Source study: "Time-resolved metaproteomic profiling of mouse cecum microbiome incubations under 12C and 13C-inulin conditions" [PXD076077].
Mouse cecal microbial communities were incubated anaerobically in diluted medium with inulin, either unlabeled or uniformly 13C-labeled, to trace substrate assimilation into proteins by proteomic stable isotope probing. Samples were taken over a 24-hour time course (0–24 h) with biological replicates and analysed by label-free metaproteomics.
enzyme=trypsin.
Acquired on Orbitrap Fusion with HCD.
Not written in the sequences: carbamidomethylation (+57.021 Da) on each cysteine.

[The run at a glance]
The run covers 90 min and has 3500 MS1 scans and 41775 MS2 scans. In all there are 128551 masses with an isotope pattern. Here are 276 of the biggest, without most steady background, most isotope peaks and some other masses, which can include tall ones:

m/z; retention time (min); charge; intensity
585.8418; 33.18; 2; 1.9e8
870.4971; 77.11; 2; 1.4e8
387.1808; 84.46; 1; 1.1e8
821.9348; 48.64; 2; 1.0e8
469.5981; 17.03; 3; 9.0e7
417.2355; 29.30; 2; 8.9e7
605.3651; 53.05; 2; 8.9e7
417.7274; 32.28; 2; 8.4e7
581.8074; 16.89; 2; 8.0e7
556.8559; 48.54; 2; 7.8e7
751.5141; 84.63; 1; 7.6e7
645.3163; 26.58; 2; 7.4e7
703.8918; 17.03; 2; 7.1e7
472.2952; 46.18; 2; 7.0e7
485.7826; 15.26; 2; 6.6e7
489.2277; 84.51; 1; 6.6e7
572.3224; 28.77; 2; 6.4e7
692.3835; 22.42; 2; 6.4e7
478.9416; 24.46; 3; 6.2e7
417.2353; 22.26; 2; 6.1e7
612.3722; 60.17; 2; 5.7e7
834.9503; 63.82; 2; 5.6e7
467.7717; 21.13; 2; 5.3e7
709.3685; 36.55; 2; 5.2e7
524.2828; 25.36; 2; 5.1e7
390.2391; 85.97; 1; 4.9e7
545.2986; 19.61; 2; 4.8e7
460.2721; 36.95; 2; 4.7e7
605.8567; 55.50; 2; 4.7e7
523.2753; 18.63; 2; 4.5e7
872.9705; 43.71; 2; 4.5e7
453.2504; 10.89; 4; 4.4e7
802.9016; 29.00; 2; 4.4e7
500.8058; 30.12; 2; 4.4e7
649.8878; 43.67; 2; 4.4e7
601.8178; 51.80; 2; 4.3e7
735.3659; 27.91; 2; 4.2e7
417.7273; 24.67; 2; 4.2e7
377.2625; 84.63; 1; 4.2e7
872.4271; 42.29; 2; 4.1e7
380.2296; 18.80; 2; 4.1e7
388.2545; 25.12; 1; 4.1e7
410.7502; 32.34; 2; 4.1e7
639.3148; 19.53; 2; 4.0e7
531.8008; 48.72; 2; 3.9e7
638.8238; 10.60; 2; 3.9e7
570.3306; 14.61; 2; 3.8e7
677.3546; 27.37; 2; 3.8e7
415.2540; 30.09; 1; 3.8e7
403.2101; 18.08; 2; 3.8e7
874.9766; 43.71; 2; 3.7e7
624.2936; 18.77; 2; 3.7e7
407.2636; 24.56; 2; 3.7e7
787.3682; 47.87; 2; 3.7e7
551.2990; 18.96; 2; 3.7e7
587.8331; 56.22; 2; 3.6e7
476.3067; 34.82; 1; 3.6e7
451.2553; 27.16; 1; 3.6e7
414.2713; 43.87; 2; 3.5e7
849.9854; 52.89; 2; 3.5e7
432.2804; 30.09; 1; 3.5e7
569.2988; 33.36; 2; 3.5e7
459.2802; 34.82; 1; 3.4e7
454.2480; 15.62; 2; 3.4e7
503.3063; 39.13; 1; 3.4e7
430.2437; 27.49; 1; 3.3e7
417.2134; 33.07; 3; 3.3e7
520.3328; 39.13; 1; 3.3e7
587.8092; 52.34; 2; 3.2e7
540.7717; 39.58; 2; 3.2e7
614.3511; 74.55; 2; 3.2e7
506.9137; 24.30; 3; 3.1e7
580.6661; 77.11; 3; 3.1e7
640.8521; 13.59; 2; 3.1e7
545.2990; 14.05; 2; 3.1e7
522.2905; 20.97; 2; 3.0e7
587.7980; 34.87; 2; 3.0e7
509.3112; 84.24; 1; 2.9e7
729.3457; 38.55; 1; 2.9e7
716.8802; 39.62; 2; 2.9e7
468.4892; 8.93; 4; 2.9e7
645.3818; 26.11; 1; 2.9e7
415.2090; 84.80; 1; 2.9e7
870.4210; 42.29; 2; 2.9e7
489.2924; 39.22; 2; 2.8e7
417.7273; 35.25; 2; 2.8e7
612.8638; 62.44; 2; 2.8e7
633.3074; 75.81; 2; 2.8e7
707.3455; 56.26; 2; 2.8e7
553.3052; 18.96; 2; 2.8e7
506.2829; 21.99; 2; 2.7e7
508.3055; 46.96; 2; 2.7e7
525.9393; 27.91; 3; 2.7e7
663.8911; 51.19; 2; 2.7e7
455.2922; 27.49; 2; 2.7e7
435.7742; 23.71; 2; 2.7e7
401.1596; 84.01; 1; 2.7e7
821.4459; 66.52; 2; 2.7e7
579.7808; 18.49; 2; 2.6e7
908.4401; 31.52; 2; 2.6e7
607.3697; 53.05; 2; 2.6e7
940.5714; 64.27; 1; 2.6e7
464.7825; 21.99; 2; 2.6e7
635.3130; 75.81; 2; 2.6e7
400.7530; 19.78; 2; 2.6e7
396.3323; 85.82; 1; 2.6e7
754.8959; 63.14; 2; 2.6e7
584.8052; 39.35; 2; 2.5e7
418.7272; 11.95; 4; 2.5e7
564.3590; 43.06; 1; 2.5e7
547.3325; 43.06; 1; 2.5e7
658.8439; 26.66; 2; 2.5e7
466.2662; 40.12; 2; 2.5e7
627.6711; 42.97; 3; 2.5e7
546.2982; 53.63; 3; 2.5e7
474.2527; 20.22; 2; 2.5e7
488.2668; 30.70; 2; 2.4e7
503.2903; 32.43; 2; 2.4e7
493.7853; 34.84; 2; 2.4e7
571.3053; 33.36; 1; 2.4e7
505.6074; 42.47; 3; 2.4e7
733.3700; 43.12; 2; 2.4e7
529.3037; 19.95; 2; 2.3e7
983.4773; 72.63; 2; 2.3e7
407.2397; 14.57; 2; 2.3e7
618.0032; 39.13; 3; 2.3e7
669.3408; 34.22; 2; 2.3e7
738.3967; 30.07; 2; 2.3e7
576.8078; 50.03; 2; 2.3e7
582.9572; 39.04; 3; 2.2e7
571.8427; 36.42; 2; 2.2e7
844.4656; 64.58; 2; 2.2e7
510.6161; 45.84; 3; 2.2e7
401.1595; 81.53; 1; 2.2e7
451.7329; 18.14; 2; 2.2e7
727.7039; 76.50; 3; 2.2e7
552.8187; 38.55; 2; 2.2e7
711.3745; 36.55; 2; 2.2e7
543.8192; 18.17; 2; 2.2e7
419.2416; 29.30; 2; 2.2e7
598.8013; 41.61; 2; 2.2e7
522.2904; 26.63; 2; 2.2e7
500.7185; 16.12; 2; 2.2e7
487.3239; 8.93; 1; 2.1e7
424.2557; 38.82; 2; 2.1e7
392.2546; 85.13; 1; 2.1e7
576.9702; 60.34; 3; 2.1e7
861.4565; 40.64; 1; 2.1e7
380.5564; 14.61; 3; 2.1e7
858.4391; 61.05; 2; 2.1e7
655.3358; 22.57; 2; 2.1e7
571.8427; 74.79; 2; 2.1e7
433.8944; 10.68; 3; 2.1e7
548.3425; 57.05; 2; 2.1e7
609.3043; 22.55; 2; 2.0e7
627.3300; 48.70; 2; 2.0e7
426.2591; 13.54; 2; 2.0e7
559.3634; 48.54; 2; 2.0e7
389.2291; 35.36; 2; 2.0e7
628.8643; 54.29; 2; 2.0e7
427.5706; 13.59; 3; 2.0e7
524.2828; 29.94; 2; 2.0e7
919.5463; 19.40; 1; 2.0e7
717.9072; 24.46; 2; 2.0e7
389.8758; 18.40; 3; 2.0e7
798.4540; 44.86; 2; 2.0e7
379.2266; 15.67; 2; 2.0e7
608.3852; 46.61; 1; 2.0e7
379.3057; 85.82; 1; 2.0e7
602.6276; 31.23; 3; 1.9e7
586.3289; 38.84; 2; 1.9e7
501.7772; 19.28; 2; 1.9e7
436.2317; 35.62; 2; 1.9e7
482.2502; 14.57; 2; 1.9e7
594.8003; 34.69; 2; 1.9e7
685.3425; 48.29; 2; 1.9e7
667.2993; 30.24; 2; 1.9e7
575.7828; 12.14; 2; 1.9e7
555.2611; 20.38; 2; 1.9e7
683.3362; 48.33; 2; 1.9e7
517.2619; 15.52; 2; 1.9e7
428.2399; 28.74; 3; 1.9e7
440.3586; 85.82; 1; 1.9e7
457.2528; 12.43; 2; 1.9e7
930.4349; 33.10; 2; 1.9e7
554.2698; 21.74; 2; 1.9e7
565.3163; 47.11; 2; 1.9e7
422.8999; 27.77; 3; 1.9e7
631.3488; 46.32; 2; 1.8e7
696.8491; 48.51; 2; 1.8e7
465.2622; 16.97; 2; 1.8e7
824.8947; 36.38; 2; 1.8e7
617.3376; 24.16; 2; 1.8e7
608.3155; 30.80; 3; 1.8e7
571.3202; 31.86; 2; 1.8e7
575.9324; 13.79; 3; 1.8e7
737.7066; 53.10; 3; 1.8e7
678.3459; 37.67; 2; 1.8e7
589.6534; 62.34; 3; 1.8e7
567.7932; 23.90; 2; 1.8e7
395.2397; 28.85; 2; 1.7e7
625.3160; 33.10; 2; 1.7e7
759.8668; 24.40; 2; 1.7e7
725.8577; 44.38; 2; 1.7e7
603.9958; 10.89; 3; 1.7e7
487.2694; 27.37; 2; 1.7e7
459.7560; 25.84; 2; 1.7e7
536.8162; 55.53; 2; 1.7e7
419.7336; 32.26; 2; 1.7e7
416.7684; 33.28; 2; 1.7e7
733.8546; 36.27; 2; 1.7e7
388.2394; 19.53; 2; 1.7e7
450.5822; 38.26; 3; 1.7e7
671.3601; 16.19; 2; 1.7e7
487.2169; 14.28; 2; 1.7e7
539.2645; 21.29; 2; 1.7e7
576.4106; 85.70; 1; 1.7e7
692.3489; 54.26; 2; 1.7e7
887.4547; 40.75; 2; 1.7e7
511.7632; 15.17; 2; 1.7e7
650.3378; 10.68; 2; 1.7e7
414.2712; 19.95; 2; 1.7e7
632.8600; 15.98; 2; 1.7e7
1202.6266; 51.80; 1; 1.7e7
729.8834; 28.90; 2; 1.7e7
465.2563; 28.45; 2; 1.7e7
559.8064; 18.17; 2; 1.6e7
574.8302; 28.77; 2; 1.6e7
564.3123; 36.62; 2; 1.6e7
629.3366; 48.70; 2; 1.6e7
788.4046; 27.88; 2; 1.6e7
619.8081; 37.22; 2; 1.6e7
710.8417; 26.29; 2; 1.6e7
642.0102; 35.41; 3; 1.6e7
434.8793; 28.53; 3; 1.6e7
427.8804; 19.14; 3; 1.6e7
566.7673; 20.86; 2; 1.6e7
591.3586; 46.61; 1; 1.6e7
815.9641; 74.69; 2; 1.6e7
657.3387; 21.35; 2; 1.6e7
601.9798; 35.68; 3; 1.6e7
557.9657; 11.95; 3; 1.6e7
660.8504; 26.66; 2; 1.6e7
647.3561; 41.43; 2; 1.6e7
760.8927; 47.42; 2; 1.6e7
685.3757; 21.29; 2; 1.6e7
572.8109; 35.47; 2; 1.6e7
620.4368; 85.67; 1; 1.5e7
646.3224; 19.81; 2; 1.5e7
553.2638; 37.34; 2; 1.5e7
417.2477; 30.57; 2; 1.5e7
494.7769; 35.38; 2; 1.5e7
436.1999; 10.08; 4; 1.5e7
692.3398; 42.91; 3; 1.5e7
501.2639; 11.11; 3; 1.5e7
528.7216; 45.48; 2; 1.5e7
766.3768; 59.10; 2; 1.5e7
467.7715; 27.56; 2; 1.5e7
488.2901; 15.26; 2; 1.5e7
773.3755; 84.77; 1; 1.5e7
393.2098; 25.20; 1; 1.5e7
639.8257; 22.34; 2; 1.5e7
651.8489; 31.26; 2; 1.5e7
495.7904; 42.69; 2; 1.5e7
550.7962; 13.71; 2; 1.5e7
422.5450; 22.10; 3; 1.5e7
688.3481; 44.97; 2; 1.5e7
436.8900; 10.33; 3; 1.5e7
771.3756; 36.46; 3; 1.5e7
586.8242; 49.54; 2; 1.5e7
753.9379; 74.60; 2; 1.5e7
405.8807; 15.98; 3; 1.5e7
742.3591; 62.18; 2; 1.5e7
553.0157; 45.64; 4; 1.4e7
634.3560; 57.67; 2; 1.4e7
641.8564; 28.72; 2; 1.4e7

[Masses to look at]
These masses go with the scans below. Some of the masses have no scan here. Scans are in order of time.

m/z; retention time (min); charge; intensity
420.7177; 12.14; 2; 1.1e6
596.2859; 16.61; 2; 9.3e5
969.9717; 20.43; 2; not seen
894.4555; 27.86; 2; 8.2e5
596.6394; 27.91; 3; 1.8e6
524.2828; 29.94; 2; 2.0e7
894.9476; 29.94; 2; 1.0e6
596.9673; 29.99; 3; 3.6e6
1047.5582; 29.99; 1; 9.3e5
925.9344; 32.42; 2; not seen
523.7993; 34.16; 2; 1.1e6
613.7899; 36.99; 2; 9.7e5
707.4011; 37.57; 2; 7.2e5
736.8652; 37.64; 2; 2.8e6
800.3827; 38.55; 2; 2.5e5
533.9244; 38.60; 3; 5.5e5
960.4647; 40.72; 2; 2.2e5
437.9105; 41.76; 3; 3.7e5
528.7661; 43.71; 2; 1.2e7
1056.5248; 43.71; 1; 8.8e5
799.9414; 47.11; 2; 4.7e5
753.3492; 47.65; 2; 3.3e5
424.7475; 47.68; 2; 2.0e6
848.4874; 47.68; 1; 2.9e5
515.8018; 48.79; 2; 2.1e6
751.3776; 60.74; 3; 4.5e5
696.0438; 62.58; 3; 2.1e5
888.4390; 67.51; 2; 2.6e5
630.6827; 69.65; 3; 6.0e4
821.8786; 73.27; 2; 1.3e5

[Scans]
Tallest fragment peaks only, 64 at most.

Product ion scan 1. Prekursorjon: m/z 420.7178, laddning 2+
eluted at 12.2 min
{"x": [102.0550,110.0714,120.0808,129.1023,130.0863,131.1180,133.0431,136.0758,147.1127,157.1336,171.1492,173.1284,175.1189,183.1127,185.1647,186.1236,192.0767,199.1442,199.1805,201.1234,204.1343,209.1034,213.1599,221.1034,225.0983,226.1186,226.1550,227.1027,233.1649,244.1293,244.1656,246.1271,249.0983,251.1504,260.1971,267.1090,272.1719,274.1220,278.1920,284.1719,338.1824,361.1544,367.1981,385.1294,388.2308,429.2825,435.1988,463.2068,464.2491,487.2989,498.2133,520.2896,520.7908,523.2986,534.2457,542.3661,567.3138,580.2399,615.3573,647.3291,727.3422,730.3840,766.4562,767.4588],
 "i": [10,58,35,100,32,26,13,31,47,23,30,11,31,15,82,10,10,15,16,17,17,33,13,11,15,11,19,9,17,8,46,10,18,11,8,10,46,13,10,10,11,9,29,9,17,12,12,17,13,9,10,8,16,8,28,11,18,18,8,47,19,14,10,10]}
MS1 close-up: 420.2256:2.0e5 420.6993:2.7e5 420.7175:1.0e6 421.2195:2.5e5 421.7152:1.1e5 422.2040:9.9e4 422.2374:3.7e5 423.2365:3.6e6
Call: ICTVYGK
Confidence in the match: highly likely, 95%
Close rivals: none found
Peaks accounted for: 147.11 is y1; 204.13 is y2; 367.20 is y3; 567.31 is y5; 727.34 is y6; 274.12 is b2; 129.10 is y1-H2O; 130.09 is y1-NH3; 186.12 is y2-H2O; 246.13 is a2; 133.04 is imm(C(cam)); 136.08 is imm(Y)

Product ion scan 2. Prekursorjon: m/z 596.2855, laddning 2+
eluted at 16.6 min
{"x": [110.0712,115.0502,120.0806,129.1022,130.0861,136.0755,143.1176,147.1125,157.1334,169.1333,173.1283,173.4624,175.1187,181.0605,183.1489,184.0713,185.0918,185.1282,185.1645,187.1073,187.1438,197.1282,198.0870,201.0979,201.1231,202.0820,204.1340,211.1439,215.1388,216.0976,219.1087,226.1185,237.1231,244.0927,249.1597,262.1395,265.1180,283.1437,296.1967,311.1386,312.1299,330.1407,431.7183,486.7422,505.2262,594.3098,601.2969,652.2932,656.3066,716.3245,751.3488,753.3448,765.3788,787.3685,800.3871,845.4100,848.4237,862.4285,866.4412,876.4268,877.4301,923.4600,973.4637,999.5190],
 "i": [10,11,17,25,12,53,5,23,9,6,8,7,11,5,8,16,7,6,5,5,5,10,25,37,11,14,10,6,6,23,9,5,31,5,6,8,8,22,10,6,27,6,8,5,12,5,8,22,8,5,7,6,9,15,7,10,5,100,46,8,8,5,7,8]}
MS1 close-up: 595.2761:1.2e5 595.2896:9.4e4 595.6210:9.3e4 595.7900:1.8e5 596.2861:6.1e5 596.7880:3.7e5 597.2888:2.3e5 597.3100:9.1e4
Call: GGSQPIFNEDK
Confidence in the match: almost certain, 99%
Close rivals: none found
Peaks accounted for: 147.11 is y1; 262.14 is y2; 505.23 is y4; 652.29 is y5; 765.38 is y6; 862.43 is y7; 431.72 is y7++; 115.05 is b2; 202.08 is b3; 330.14 is b4; 129.10 is y1-H2O; 130.09 is y1-NH3; 845.41 is y7-NH3; 973.46 is y8-NH3; 486.74 is y8-H2O++; 184.07 is b3-H2O; 312.13 is b4-H2O; 601.30 is internal PIFNE; 716.32 is internal PIFNED; 120.08 is imm(F)

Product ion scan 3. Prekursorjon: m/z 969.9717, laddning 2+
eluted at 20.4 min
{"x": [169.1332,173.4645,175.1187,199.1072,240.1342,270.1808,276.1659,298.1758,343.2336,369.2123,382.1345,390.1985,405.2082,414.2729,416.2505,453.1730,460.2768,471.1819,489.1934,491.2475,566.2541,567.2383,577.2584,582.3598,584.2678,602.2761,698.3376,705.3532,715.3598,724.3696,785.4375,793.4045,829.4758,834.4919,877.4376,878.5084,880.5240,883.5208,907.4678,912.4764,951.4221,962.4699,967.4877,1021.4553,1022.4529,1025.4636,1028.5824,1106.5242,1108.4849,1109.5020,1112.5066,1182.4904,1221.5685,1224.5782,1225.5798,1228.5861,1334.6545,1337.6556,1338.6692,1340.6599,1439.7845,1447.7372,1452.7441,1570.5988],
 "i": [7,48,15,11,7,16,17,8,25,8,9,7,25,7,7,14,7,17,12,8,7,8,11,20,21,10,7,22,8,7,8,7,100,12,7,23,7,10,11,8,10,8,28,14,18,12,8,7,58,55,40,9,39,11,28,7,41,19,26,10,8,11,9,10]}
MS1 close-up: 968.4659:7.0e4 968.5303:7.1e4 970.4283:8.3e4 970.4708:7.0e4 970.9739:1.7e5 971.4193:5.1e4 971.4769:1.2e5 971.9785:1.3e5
Call: ADNSTILLSSNDKGDETR with an M+3 precursor
Confidence in the match: almost certain, 99%
Close rivals: none found
Peaks accounted for: 175.12 is y1; 276.17 is y2; 405.21 is y3; 577.26 is y5; 705.35 is y6; 1021.46 is y9; 1108.48 is y10; 1221.57 is y11; 1334.65 is y12; 1447.74 is y13; 724.37 is y13++; 489.19 is b5; 602.28 is b6; 715.36 is b7; 471.18 is b5-H2O; 584.27 is b6-H2O; 698.34 is b7-NH3; 1022.45 is y9 isotope

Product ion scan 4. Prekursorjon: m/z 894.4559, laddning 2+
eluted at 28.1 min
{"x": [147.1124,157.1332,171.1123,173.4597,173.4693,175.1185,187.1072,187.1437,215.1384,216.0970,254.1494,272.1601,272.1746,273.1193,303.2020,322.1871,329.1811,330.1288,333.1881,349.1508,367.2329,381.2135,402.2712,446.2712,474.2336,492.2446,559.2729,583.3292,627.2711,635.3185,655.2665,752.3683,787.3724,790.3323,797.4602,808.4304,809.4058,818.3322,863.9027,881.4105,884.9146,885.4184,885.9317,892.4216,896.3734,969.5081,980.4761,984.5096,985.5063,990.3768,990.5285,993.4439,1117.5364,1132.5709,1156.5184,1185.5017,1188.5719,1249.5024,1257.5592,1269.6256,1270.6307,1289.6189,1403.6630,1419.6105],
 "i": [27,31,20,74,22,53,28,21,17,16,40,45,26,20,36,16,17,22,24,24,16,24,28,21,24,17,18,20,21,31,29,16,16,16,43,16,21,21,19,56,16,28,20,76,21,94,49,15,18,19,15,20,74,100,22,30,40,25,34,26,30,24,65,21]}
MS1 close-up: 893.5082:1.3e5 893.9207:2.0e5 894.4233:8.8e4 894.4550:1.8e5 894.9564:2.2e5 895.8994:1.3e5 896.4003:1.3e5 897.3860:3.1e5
Call: GITINTAHVEYQTANR
Confidence in the match: almost certain, 99%
Close rivals: none found
Peaks accounted for: 175.12 is y1; 752.37 is y6; 881.41 is y7; 980.48 is y8; 1117.54 is y9; 559.27 is y9++; 1188.57 is y10; 1289.62 is y11; 1403.66 is y12; 809.41 is y14++; 171.11 is b2; 272.16 is b3; 808.43 is b8; 254.15 is b3-H2O; 367.23 is b4-H2O; 329.18 is internal TIN

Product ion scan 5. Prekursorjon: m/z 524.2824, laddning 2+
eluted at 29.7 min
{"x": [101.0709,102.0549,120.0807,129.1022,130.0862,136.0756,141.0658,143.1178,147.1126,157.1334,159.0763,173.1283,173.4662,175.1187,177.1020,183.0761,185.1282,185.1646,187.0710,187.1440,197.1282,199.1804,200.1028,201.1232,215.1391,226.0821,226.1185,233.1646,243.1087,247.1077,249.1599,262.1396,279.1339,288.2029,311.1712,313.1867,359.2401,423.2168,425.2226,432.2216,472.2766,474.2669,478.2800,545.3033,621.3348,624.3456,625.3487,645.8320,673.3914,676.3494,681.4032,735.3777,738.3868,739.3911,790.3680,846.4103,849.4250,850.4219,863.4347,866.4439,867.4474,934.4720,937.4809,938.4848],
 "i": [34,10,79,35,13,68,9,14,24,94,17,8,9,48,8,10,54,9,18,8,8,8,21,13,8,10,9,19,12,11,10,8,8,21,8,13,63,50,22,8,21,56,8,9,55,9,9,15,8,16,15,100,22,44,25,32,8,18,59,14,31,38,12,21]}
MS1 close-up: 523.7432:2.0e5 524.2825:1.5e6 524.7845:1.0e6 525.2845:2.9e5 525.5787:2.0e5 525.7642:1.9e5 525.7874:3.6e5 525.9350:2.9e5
Call: LAQNFDALR
Confidence in the match: almost certain, 99%
Close rivals: none found
Peaks accounted for: 175.12 is y1; 288.20 is y2; 359.24 is y3; 474.27 is y4; 621.33 is y5; 311.17 is y5++; 735.38 is y6; 863.43 is y7; 432.22 is y7++; 934.47 is y8; 185.13 is b2; 313.19 is b3; 846.41 is y7-NH3; 423.22 is y7-H2O++; 157.13 is a2; 159.08 is internal DA-CO; 187.07 is internal DA; 200.10 is internal AQ; 243.11 is internal QN; 101.07 is imm(Q); 120.08 is imm(F)

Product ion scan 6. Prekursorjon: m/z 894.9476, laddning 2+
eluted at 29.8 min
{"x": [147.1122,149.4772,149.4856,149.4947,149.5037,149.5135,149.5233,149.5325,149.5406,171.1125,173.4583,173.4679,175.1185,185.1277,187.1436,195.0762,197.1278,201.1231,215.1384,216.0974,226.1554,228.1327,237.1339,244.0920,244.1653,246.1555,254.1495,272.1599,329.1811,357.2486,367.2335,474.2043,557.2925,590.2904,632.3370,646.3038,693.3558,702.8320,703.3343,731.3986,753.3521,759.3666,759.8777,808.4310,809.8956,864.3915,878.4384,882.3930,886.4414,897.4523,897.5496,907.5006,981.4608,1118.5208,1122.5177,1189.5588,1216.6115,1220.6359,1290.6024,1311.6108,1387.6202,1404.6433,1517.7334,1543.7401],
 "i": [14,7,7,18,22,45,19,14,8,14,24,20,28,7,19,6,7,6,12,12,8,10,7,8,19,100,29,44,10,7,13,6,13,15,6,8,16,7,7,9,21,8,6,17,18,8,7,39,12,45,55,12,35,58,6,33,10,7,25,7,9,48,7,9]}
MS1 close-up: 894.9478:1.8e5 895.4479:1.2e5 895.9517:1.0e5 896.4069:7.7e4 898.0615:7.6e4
Call: GITINTAHVEYQTDAR
Confidence in the match: highly likely, 90%
Close rivals: none found
Peaks accounted for: 175.12 is y1; 246.16 is y2; 590.29 is y5; 753.35 is y6; 882.39 is y7; 981.46 is y8; 1118.52 is y9; 1189.56 is y10; 1290.60 is y11; 1404.64 is y12; 702.83 is y12++; 1517.73 is y13; 759.37 is y13++; 809.90 is y14++; 171.11 is b2; 272.16 is b3; 808.43 is b8; 907.50 is b9; 1543.74 is b14; 864.39 is y7-H2O; 1387.62 is y12-NH3; 254.15 is b3-H2O; 367.23 is b4-H2O; 244.17 is a3; 187.14 is internal IT-CO; 197.13 is internal IT-H2O; 215.14 is internal IT; 216.10 is internal NT; 228.13 is internal IN; 237.13 is internal HV; 329.18 is internal TIN; 703.33 is y12++ isotope

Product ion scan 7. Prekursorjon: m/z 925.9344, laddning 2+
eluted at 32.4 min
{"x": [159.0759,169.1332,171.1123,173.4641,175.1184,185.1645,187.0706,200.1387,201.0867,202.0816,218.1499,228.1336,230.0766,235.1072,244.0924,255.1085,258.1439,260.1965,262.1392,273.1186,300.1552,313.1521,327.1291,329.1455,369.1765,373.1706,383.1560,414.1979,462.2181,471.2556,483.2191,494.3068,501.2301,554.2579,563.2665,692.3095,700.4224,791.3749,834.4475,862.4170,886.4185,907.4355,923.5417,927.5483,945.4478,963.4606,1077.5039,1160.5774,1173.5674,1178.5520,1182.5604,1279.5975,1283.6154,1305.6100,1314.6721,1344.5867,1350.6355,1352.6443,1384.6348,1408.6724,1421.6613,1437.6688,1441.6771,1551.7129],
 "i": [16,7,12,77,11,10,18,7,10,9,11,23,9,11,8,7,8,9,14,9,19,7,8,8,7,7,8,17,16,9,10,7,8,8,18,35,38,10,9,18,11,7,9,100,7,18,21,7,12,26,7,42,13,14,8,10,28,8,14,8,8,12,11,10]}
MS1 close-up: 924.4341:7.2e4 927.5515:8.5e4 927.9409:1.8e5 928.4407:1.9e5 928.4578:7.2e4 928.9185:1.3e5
Call: DAINSATTNTAVETAEDK
Confidence in the match: almost certain, 99%
Close rivals: none found
Peaks accounted for: 262.14 is y2; 462.22 is y4; 563.27 is y5; 692.31 is y6; 791.37 is y7; 862.42 is y8; 963.46 is y9; 1077.50 is y10; 1178.55 is y11; 1279.60 is y12; 1350.64 is y13; 1437.67 is y14; 1551.71 is y15; 187.07 is b2; 300.16 is b3; 414.20 is b4; 501.23 is b5; 373.17 is y3-H2O; 945.45 is y9-H2O; 483.22 is b5-H2O; 554.26 is b6-H2O; 159.08 is a2; 255.11 is internal NSA-H2O; 273.12 is internal NSA

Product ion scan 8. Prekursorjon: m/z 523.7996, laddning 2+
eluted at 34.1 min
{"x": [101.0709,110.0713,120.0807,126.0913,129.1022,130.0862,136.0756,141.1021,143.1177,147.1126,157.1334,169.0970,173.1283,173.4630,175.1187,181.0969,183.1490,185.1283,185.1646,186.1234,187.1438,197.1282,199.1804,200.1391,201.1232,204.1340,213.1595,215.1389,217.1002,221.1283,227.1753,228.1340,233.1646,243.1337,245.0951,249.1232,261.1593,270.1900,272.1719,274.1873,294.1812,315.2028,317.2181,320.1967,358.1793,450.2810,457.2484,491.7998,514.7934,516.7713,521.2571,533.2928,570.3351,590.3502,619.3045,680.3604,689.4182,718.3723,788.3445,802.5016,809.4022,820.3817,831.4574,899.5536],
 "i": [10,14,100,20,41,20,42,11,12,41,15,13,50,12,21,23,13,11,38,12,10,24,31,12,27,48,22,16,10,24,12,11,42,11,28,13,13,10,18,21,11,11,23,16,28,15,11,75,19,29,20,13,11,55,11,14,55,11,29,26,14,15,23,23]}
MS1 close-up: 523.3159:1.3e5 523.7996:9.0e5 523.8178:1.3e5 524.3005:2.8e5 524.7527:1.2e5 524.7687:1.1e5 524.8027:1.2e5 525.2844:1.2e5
Call: M[Oxidation]PLVSSVLGK
Confidence in the match: almost certain, 99%
Close rivals: none found
Peaks accounted for: 147.11 is y1; 204.13 is y2; 317.22 is y3; 590.35 is y6; 689.42 is y7; 802.50 is y8; 899.55 is y9; 450.28 is y9++; 245.10 is b2; 358.18 is b3; 457.25 is b4; 129.10 is y1-H2O; 130.09 is y1-NH3; 186.12 is y2-H2O; 181.10 is b2-CH4SO; 294.18 is b3-CH4SO; 217.10 is a2; 491.80 is precursor-CH4SO++; 514.79 is precursor-H2O++

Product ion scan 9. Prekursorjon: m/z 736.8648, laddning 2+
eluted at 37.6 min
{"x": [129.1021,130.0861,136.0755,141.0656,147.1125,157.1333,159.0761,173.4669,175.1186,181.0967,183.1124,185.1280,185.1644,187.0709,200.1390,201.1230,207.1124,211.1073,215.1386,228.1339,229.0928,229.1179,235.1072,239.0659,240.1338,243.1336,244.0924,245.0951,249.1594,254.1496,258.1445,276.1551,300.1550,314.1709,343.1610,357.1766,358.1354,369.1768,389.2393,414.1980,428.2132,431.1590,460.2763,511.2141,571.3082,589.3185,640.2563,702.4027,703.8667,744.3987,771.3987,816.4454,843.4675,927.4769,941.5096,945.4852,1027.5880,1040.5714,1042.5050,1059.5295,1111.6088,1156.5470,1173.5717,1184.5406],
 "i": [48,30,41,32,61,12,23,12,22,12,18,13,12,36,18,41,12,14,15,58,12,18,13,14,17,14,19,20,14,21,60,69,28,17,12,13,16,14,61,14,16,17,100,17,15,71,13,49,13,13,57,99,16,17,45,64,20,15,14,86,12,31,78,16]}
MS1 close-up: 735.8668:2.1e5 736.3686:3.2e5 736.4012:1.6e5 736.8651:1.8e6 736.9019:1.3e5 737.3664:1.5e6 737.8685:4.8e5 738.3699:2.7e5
Call: ADLNNENLEALEK
Confidence in the match: almost certain, 99%
Close rivals: none found
Peaks accounted for: 147.11 is y1; 276.16 is y2; 389.24 is y3; 460.28 is y4; 589.32 is y5; 702.40 is y6; 816.45 is y7; 945.49 is y8; 1059.53 is y9; 1173.57 is y10; 187.07 is b2; 300.16 is b3; 414.20 is b4; 129.10 is y1-H2O; 130.09 is y1-NH3; 258.14 is y2-H2O; 571.31 is y5-H2O; 927.48 is y8-H2O; 1042.51 is y9-NH3; 1156.55 is y10-NH3; 511.21 is b5-NH3; 640.26 is b6-NH3; 159.08 is a2; 157.13 is internal AL-CO; 185.13 is internal AL; 200.14 is internal LN-CO; 201.12 is internal DL-CO; 215.14 is internal LE-CO; 228.13 is internal LN; 229.09 is internal NN; 229.12 is internal DL; 243.13 is internal LE; 244.09 is internal NE; 314.17 is internal LEA; 343.16 is internal DLN; 357.18 is internal ENL; 358.14 is internal NNE; 428.21 is internal NLEA

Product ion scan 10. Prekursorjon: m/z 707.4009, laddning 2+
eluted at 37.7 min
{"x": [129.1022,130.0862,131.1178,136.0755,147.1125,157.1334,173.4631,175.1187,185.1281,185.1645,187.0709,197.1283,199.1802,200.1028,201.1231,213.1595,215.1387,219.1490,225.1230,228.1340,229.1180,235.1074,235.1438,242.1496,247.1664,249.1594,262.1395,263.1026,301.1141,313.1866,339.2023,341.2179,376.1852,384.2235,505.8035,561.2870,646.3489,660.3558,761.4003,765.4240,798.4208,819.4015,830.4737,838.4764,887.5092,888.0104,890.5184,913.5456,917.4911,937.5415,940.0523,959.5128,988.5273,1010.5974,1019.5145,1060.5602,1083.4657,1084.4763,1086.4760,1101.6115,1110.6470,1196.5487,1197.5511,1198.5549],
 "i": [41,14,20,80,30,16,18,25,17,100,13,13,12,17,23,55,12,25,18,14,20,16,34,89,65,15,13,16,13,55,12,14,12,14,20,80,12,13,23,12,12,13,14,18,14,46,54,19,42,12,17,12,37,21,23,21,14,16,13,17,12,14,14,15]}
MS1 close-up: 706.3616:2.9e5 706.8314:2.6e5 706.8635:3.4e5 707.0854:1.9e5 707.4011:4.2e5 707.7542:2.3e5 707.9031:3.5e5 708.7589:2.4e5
Call: IAQLAGVTVPESTK
Confidence in the match: almost certain, 99%
Close rivals: none found
Peaks accounted for: 147.11 is y1; 561.29 is y5; 660.36 is y6; 761.40 is y7; 917.49 is y9; 988.53 is y10; 1101.61 is y11; 185.13 is b2; 313.19 is b3; 129.10 is y1-H2O; 130.09 is y1-NH3; 157.13 is a2; 228.13 is internal AGV; 242.15 is internal LAG; 341.22 is internal LAGV; 384.22 is internal AQLA

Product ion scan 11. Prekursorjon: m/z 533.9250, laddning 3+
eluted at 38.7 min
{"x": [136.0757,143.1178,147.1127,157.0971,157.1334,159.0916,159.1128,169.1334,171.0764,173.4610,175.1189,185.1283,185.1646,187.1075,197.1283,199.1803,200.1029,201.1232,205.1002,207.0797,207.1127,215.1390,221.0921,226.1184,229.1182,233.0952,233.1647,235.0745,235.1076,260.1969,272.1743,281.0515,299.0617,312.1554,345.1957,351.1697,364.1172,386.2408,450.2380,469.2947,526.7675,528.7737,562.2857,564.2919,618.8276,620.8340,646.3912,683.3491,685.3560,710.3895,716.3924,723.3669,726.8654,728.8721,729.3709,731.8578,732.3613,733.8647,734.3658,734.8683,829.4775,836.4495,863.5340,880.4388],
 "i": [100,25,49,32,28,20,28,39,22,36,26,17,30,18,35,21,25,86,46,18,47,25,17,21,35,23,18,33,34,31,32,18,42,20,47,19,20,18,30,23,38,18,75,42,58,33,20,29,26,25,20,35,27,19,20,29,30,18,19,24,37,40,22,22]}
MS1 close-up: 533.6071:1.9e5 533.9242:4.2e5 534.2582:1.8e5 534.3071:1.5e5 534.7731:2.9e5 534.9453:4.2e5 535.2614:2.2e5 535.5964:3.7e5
Call: M[Oxidation]SELATFDFNRPR
Confidence in the match: almost certain, 99%
Close rivals: none found
Peaks accounted for: 175.12 is y1; 272.17 is y2; 345.20 is y5++; 526.77 is y8++; 562.29 is y9++; 618.83 is y10++; 683.35 is y11++; 726.87 is y12++; 235.07 is b2; 364.12 is b3; 171.08 is b2-CH4SO; 732.36 is b7-CH4SO; 207.08 is a2

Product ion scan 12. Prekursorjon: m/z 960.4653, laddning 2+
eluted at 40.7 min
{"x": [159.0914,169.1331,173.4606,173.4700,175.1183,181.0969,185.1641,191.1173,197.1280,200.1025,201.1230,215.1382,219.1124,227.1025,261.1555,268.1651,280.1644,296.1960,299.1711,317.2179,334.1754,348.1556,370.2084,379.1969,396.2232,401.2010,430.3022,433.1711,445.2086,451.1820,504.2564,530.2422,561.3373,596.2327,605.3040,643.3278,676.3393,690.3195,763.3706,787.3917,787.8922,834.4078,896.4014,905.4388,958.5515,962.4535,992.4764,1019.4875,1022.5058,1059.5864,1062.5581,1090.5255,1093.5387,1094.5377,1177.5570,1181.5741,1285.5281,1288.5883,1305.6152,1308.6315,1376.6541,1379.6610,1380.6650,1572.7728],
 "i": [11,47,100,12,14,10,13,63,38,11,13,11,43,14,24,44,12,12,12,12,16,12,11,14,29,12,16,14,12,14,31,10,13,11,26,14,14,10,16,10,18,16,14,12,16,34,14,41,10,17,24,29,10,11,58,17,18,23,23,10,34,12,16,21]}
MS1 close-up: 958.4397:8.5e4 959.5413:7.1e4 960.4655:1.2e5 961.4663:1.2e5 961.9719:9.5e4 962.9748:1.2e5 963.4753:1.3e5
Call: AFEPVAQSAGGAASATGWNK
Confidence in the match: almost certain, 99%
Close rivals: none found
Peaks accounted for: 261.16 is y2; 504.26 is y4; 605.30 is y5; 676.34 is y6; 763.37 is y7; 834.41 is y8; 905.44 is y9; 1019.49 is y11; 1090.53 is y12; 1177.56 is y13; 1305.62 is y14; 1376.65 is y15; 1572.77 is y17; 219.11 is b2; 348.16 is b3; 445.21 is b4; 1288.59 is y14-NH3; 191.12 is a2; 169.13 is internal PV-CO; 197.13 is internal PV; 200.10 is internal AQ; 227.10 is internal EP; 268.17 is internal PVA; 299.17 is internal VAQ; 396.22 is internal PVAQ; 159.09 is imm(W)

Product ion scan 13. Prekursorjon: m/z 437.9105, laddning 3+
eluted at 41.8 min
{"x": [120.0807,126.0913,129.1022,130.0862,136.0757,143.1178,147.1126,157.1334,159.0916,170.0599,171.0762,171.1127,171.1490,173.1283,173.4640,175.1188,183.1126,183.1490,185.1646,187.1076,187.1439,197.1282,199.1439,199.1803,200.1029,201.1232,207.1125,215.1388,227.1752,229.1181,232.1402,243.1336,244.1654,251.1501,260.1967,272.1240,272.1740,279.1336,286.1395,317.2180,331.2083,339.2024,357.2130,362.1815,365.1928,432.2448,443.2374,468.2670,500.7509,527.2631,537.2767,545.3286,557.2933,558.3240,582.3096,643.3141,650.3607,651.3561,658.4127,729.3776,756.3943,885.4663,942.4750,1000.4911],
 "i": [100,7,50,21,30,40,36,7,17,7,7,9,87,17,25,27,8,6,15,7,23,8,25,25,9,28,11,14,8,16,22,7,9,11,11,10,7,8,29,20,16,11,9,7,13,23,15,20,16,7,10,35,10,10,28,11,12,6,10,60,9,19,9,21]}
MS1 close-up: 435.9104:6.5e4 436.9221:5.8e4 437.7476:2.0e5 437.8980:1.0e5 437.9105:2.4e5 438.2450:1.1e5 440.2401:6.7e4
Call: VVIDGVFNHVGR
Confidence in the match: about even, 50%
Close rivals: VVLDGVFNHVGR (about even, 50%)
Leucine and isoleucine cannot be told apart here.
Peaks accounted for, taking the likeliest candidate: 175.12 is y1; 232.14 is y2; 331.21 is y3; 468.27 is y4; 582.31 is y5; 729.38 is y6; 365.19 is y6++; 885.47 is y8; 443.24 is y8++; 1000.49 is y9; 500.75 is y9++; 557.29 is y10++; 199.14 is b2; 171.15 is a2; 272.12 is internal DGV; 286.14 is internal IDG; 120.08 is imm(F)

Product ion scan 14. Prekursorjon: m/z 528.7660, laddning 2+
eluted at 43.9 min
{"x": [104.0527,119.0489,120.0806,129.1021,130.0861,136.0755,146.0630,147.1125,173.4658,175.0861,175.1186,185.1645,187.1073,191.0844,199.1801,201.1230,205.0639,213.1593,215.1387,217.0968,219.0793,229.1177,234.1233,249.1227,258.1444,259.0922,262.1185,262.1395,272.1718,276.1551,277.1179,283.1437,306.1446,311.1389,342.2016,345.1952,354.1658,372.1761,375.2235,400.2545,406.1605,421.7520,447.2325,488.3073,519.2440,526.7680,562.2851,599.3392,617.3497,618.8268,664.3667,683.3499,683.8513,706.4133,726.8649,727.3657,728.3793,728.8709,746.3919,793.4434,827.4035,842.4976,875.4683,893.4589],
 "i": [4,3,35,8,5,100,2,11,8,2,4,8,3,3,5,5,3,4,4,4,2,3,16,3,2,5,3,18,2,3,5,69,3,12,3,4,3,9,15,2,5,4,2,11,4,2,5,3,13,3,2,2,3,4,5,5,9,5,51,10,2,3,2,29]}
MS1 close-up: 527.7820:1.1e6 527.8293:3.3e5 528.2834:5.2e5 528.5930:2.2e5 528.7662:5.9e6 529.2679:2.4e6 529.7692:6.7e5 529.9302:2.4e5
Call: YFEELIDK
Confidence in the match: almost certain, 99%
Close rivals: none found
Peaks accounted for: 147.11 is y1; 262.14 is y2; 375.22 is y3; 488.31 is y4; 617.35 is y5; 746.39 is y6; 893.46 is y7; 447.23 is y7++; 311.14 is b2; 129.10 is y1-H2O; 130.09 is y1-NH3; 599.34 is y5-H2O; 728.38 is y6-H2O; 283.14 is a2; 201.12 is internal ID-CO; 229.12 is internal ID; 249.12 is internal FE-CO; 259.09 is internal EE; 277.12 is internal FE; 342.20 is internal LID; 354.17 is internal EEL-H2O; 372.18 is internal EEL; 406.16 is internal FEE; 519.24 is internal FEEL; 120.08 is imm(F); 136.08 is imm(Y)

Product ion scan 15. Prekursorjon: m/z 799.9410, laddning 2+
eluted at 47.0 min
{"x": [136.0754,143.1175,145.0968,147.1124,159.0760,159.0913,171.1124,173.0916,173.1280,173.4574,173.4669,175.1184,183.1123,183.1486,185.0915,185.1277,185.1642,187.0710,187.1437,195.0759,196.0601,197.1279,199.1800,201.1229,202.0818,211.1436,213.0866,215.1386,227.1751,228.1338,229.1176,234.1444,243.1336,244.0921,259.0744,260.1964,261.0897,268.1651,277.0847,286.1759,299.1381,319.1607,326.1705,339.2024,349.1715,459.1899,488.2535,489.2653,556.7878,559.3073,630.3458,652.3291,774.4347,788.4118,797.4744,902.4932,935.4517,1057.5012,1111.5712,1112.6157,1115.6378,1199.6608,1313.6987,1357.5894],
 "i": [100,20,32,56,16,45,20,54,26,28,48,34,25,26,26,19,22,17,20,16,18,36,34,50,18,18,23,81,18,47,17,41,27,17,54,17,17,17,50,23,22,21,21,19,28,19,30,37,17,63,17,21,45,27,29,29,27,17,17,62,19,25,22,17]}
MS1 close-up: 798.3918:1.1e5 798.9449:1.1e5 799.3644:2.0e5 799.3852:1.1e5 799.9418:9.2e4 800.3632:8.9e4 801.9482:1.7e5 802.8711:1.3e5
Call: TAINSPIQGSAADIIK
Confidence in the match: almost certain, 99%
Close rivals: none found
Peaks accounted for: 147.11 is y1; 260.20 is y2; 774.43 is y8; 902.49 is y9; 1199.66 is y12; 1313.70 is y13; 173.09 is b2; 286.18 is b3; 1111.57 is b12; 268.17 is b3-H2O; 145.10 is a2; 339.20 is internal PIQ
Looks chimeric with: EM[Oxidation]ISWM[Oxidation]GTAPIDSK (2+), giving 234.14 is y2; 277.08 is b2; 349.17 is y3; 559.31 is y5; 630.35 is y6; 788.41 is y8; 935.45 is y9

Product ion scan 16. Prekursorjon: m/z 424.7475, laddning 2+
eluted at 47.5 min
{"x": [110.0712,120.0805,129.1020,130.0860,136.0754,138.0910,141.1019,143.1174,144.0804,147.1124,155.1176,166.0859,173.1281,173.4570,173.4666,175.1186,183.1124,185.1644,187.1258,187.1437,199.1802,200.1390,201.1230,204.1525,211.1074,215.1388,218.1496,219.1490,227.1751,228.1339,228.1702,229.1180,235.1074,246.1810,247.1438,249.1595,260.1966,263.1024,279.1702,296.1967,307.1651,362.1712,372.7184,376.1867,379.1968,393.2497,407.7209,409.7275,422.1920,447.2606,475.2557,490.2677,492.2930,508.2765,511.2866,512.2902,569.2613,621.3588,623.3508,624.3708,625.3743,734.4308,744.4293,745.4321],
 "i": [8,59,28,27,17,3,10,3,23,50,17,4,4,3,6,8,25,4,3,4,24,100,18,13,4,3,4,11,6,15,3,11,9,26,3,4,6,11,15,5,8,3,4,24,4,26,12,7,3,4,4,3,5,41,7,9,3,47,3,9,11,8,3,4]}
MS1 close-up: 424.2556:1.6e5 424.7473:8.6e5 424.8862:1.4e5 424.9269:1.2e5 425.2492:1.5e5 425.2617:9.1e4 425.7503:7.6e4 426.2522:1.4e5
Call: NLIDFVK
Confidence in the match: almost certain, 99%
Close rivals: none found
Peaks accounted for: 147.11 is y1; 246.18 is y2; 393.25 is y3; 508.28 is y4; 621.36 is y5; 228.13 is b2; 129.10 is y1-H2O; 130.09 is y1-NH3; 228.17 is y2-H2O; 490.27 is y4-H2O; 211.11 is b2-NH3; 200.14 is a2; 199.18 is internal LI-CO; 201.12 is internal ID-CO; 219.15 is internal FV-CO; 227.18 is internal LI; 229.12 is internal ID; 235.11 is internal DF-CO; 247.14 is internal FV; 263.10 is internal DF; 362.17 is internal DFV; 376.19 is internal IDF; 475.26 is internal IDFV; 120.08 is imm(F)

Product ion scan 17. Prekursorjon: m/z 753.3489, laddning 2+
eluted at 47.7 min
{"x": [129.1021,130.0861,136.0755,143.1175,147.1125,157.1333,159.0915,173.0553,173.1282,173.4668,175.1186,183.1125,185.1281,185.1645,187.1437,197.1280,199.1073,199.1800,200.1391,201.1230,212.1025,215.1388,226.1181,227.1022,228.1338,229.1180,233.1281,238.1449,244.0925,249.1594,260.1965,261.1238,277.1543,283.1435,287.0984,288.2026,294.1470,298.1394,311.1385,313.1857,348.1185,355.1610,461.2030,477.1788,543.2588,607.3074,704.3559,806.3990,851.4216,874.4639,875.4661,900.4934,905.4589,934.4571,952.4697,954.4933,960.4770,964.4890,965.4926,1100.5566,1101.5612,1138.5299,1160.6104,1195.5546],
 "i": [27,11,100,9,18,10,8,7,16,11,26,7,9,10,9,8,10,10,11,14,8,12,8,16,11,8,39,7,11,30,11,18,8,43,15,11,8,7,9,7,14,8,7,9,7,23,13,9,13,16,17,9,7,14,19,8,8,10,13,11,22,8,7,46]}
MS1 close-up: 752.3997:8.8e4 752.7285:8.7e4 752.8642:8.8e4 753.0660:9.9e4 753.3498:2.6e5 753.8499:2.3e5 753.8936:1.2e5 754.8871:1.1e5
Call: none found

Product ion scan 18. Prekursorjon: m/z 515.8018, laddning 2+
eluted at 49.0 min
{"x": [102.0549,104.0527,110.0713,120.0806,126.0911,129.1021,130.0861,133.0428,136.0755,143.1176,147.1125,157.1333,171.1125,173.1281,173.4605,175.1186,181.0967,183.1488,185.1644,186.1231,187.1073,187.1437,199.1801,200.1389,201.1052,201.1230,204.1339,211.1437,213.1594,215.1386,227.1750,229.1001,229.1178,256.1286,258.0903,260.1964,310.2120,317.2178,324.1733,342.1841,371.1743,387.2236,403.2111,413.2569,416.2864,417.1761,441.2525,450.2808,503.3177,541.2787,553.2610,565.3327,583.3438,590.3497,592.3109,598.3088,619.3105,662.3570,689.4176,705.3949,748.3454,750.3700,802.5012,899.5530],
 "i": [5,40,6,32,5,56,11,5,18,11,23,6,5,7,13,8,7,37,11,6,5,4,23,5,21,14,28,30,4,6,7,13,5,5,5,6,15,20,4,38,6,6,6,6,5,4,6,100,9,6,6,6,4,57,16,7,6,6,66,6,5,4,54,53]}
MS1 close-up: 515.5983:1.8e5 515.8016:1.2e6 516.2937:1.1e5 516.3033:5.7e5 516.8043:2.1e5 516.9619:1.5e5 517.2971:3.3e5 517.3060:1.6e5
Relative to scan 8, this peptide measures about 16.00 Da lighter. Shared peaks include that scan's y1, y2, y3, y6, y7, y8, y9 and y9++. Moved by the same mass: scan 8's b2 to 229.10, b3 to 342.18, b4 to 441.25.
Call: MPLVSSVLGK
Confidence in the match: almost certain, 99%
Close rivals: none found
Peaks accounted for: 147.11 is y1; 204.13 is y2; 317.22 is y3; 416.29 is y4; 503.32 is y5; 590.35 is y6; 689.42 is y7; 802.50 is y8; 899.55 is y9; 450.28 is y9++; 229.10 is b2; 342.18 is b3; 441.25 is b4; 129.10 is y1-H2O; 130.09 is y1-NH3; 186.12 is y2-H2O; 187.11 is y2-NH3; 324.17 is b3-H2O; 201.11 is a2; 413.26 is a4; 143.12 is internal LG-CO; 171.11 is internal LG; 183.15 is internal PL-CO; 185.16 is internal LV-CO; 211.14 is internal PL; 213.16 is internal LV; 310.21 is internal PLV; 387.22 is internal LVSS; 583.34 is internal PLVSSV; 104.05 is imm(M)

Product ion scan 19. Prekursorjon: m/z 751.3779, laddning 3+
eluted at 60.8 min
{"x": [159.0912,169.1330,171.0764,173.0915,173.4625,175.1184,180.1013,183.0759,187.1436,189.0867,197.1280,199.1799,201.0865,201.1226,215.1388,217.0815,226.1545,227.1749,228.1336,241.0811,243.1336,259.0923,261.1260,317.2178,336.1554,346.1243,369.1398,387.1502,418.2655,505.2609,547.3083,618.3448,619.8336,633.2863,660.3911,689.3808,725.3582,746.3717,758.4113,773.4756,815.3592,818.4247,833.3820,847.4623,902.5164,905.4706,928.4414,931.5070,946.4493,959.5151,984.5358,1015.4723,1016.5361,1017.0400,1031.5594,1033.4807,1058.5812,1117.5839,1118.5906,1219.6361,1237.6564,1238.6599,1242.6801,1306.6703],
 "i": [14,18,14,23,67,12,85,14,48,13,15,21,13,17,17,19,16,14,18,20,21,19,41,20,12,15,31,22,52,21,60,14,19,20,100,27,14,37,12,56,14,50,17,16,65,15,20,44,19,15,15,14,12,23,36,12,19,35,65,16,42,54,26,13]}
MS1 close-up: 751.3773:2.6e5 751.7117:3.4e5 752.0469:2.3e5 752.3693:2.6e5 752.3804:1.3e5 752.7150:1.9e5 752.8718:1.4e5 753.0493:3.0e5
Call: EAPKYDELSTSEEILETGIK
Confidence in the match: almost certain, 99%
Close rivals: none found
Peaks accounted for: 317.22 is y3; 418.27 is y4; 547.31 is y5; 660.39 is y6; 773.48 is y7; 902.52 is y8; 1031.56 is y9; 1118.59 is y10; 1219.64 is y11; 1306.67 is y12; 201.09 is b2; 946.45 is b8; 1033.48 is b9; 201.12 is y4-NH3++; 183.08 is b2-H2O; 815.36 is b7-H2O; 928.44 is b8-H2O; 1015.47 is b9-H2O; 173.09 is a2; 346.12 is internal SEE; 633.29 is internal PKYDE; 746.37 is internal PKYDEL

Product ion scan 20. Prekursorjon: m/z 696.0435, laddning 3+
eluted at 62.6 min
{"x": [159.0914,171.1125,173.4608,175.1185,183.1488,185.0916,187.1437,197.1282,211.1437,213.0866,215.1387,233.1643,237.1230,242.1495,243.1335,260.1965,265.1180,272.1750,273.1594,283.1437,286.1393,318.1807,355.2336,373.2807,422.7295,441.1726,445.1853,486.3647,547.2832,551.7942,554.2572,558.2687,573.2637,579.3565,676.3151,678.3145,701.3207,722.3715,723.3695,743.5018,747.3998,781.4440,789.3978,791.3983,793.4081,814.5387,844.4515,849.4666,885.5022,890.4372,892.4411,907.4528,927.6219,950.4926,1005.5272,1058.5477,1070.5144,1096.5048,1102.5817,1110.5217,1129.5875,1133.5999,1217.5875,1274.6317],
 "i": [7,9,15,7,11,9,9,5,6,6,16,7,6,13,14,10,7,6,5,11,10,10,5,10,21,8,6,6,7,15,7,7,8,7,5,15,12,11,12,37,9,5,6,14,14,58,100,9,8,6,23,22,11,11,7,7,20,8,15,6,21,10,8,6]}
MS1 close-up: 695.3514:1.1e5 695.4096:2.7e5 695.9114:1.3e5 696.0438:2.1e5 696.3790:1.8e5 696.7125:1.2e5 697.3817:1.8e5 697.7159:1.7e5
Call: KIPVDIDYNAIPSLATEAR
Confidence in the match: highly likely, 90%
Close rivals: none found
Peaks accounted for: 175.12 is y1; 547.28 is y5; 747.40 is y7; 844.45 is y8; 422.73 is y8++; 781.44 is b7; 1058.55 is b9; 1129.59 is b10; 211.14 is b4-NH3++

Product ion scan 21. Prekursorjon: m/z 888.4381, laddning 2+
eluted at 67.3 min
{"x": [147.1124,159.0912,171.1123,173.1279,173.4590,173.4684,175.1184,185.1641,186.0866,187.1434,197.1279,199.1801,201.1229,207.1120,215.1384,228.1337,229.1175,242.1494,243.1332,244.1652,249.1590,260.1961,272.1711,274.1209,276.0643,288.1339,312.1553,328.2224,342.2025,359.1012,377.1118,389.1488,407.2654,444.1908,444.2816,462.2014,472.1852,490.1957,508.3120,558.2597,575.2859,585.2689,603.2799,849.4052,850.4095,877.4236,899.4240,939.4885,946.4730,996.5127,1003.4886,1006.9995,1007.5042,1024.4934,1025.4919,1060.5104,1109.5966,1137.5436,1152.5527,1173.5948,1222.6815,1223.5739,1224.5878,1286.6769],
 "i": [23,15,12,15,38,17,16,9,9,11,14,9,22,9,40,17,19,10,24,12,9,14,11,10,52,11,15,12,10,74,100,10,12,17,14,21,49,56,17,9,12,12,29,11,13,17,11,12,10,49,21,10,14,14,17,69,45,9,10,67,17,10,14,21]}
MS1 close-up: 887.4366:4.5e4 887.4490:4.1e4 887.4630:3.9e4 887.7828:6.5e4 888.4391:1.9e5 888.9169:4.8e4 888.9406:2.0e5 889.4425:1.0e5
Call: CDTLIIGGGM[Oxidation]AYTFLK
Confidence in the match: almost certain, 99%
Close rivals: none found
Peaks accounted for: 147.11 is y1; 260.20 is y2; 407.27 is y3; 508.31 is y4; 946.47 is y8; 1003.49 is y9; 1060.51 is y10; 1173.59 is y11; 1286.68 is y12; 276.06 is b2; 377.11 is b3; 490.20 is b4; 603.28 is b5; 939.49 is y9-CH4SO; 996.51 is y10-CH4SO; 1109.60 is y11-CH4SO; 1222.68 is y12-CH4SO; 359.10 is b3-H2O; 472.19 is b4-H2O; 585.27 is b5-H2O; 462.20 is a4; 575.29 is a5; 171.11 is internal IG; 187.14 is internal TL-CO; 197.13 is internal TL-H2O; 215.14 is internal TL; 228.13 is internal IGG; 328.22 is internal TLI

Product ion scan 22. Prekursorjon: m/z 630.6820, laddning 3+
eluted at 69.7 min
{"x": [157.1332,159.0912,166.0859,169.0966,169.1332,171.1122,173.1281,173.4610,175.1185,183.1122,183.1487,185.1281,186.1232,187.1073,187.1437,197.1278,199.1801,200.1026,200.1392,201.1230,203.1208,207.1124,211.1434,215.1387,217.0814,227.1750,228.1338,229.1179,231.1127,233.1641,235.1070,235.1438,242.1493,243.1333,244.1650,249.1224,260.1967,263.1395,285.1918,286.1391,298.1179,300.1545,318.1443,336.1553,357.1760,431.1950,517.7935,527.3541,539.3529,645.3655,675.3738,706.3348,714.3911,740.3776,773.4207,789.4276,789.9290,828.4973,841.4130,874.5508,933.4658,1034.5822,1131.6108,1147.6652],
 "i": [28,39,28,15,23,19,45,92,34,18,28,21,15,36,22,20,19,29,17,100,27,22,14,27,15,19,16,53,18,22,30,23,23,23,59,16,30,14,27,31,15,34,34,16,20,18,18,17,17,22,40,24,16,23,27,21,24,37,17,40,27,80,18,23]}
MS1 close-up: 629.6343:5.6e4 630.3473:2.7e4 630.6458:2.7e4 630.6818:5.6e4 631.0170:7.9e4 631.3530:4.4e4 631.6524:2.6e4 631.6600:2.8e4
Call: AAGLDIAMICPLHGPILK
Confidence in the match: almost certain, 99%
Close rivals: none found
Peaks accounted for: 260.20 is y2; 187.14 is y3++; 527.35 is y5; 874.55 is y8; 1034.58 is y9; 517.79 is y9++; 1147.67 is y10; 675.37 is y12++; 789.43 is y14++; 200.10 is b3; 789.93 is y14++ isotope

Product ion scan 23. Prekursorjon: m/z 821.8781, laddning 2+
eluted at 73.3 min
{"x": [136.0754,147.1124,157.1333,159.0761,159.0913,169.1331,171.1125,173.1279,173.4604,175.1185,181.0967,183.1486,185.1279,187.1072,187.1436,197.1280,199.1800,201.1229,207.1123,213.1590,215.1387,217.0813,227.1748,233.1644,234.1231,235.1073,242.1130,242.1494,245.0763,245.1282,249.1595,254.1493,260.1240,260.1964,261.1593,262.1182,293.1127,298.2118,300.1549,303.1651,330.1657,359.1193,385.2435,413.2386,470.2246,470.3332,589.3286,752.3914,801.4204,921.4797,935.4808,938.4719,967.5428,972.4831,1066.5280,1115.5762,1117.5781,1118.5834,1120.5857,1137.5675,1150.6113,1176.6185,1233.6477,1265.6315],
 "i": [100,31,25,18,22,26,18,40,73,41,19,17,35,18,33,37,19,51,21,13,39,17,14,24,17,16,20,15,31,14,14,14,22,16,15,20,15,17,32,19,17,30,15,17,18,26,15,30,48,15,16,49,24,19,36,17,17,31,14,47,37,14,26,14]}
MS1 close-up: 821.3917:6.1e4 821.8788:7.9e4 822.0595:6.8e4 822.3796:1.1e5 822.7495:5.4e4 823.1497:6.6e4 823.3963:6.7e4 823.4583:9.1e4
Call: DENFAQWYTDVVR
Confidence in the match: almost certain, 99%
Close rivals: none found
Peaks accounted for: 175.12 is y1; 589.33 is y5; 752.39 is y6; 938.47 is y7; 1066.53 is y8; 1137.57 is y9; 245.08 is b2; 359.12 is b3; 217.08 is a2; 136.08 is imm(Y); 159.09 is imm(W)

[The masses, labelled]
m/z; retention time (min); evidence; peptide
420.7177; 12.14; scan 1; ICTVYGK
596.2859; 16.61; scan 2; GGSQPIFNEDK
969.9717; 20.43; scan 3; ADNSTILLSSNDKGDETR with an M+3 precursor
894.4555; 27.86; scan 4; GITINTAHVEYQTANR
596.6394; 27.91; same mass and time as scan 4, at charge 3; GITINTAHVEYQTANR
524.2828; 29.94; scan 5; LAQNFDALR
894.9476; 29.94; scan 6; GITINTAHVEYQTDAR
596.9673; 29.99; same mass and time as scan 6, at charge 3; GITINTAHVEYQTDAR
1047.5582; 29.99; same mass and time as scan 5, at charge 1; LAQNFDALR
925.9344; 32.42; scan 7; DAINSATTNTAVETAEDK
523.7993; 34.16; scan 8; M[Oxidation]PLVSSVLGK
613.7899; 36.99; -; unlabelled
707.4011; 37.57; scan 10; IAQLAGVTVPESTK
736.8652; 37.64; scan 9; ADLNNENLEALEK
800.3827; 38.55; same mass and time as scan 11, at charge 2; M[Oxidation]SELATFDFNRPR
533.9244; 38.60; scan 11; M[Oxidation]SELATFDFNRPR
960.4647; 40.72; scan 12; AFEPVAQSAGGAASATGWNK
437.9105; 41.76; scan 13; VVIDGVFNHVGR (I or L uncertain)
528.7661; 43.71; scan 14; YFEELIDK
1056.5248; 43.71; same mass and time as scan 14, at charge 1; YFEELIDK
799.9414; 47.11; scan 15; TAINSPIQGSAADIIK
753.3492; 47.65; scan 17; unlabelled
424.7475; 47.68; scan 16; NLIDFVK
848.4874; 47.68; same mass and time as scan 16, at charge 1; NLIDFVK
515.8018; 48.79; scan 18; MPLVSSVLGK
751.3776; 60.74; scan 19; EAPKYDELSTSEEILETGIK
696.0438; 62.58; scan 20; KIPVDIDYNAIPSLATEAR
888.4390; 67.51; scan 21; CDTLIIGGGM[Oxidation]AYTFLK
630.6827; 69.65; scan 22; AAGLDIAMICPLHGPILK
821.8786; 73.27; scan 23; DENFAQWYTDVVR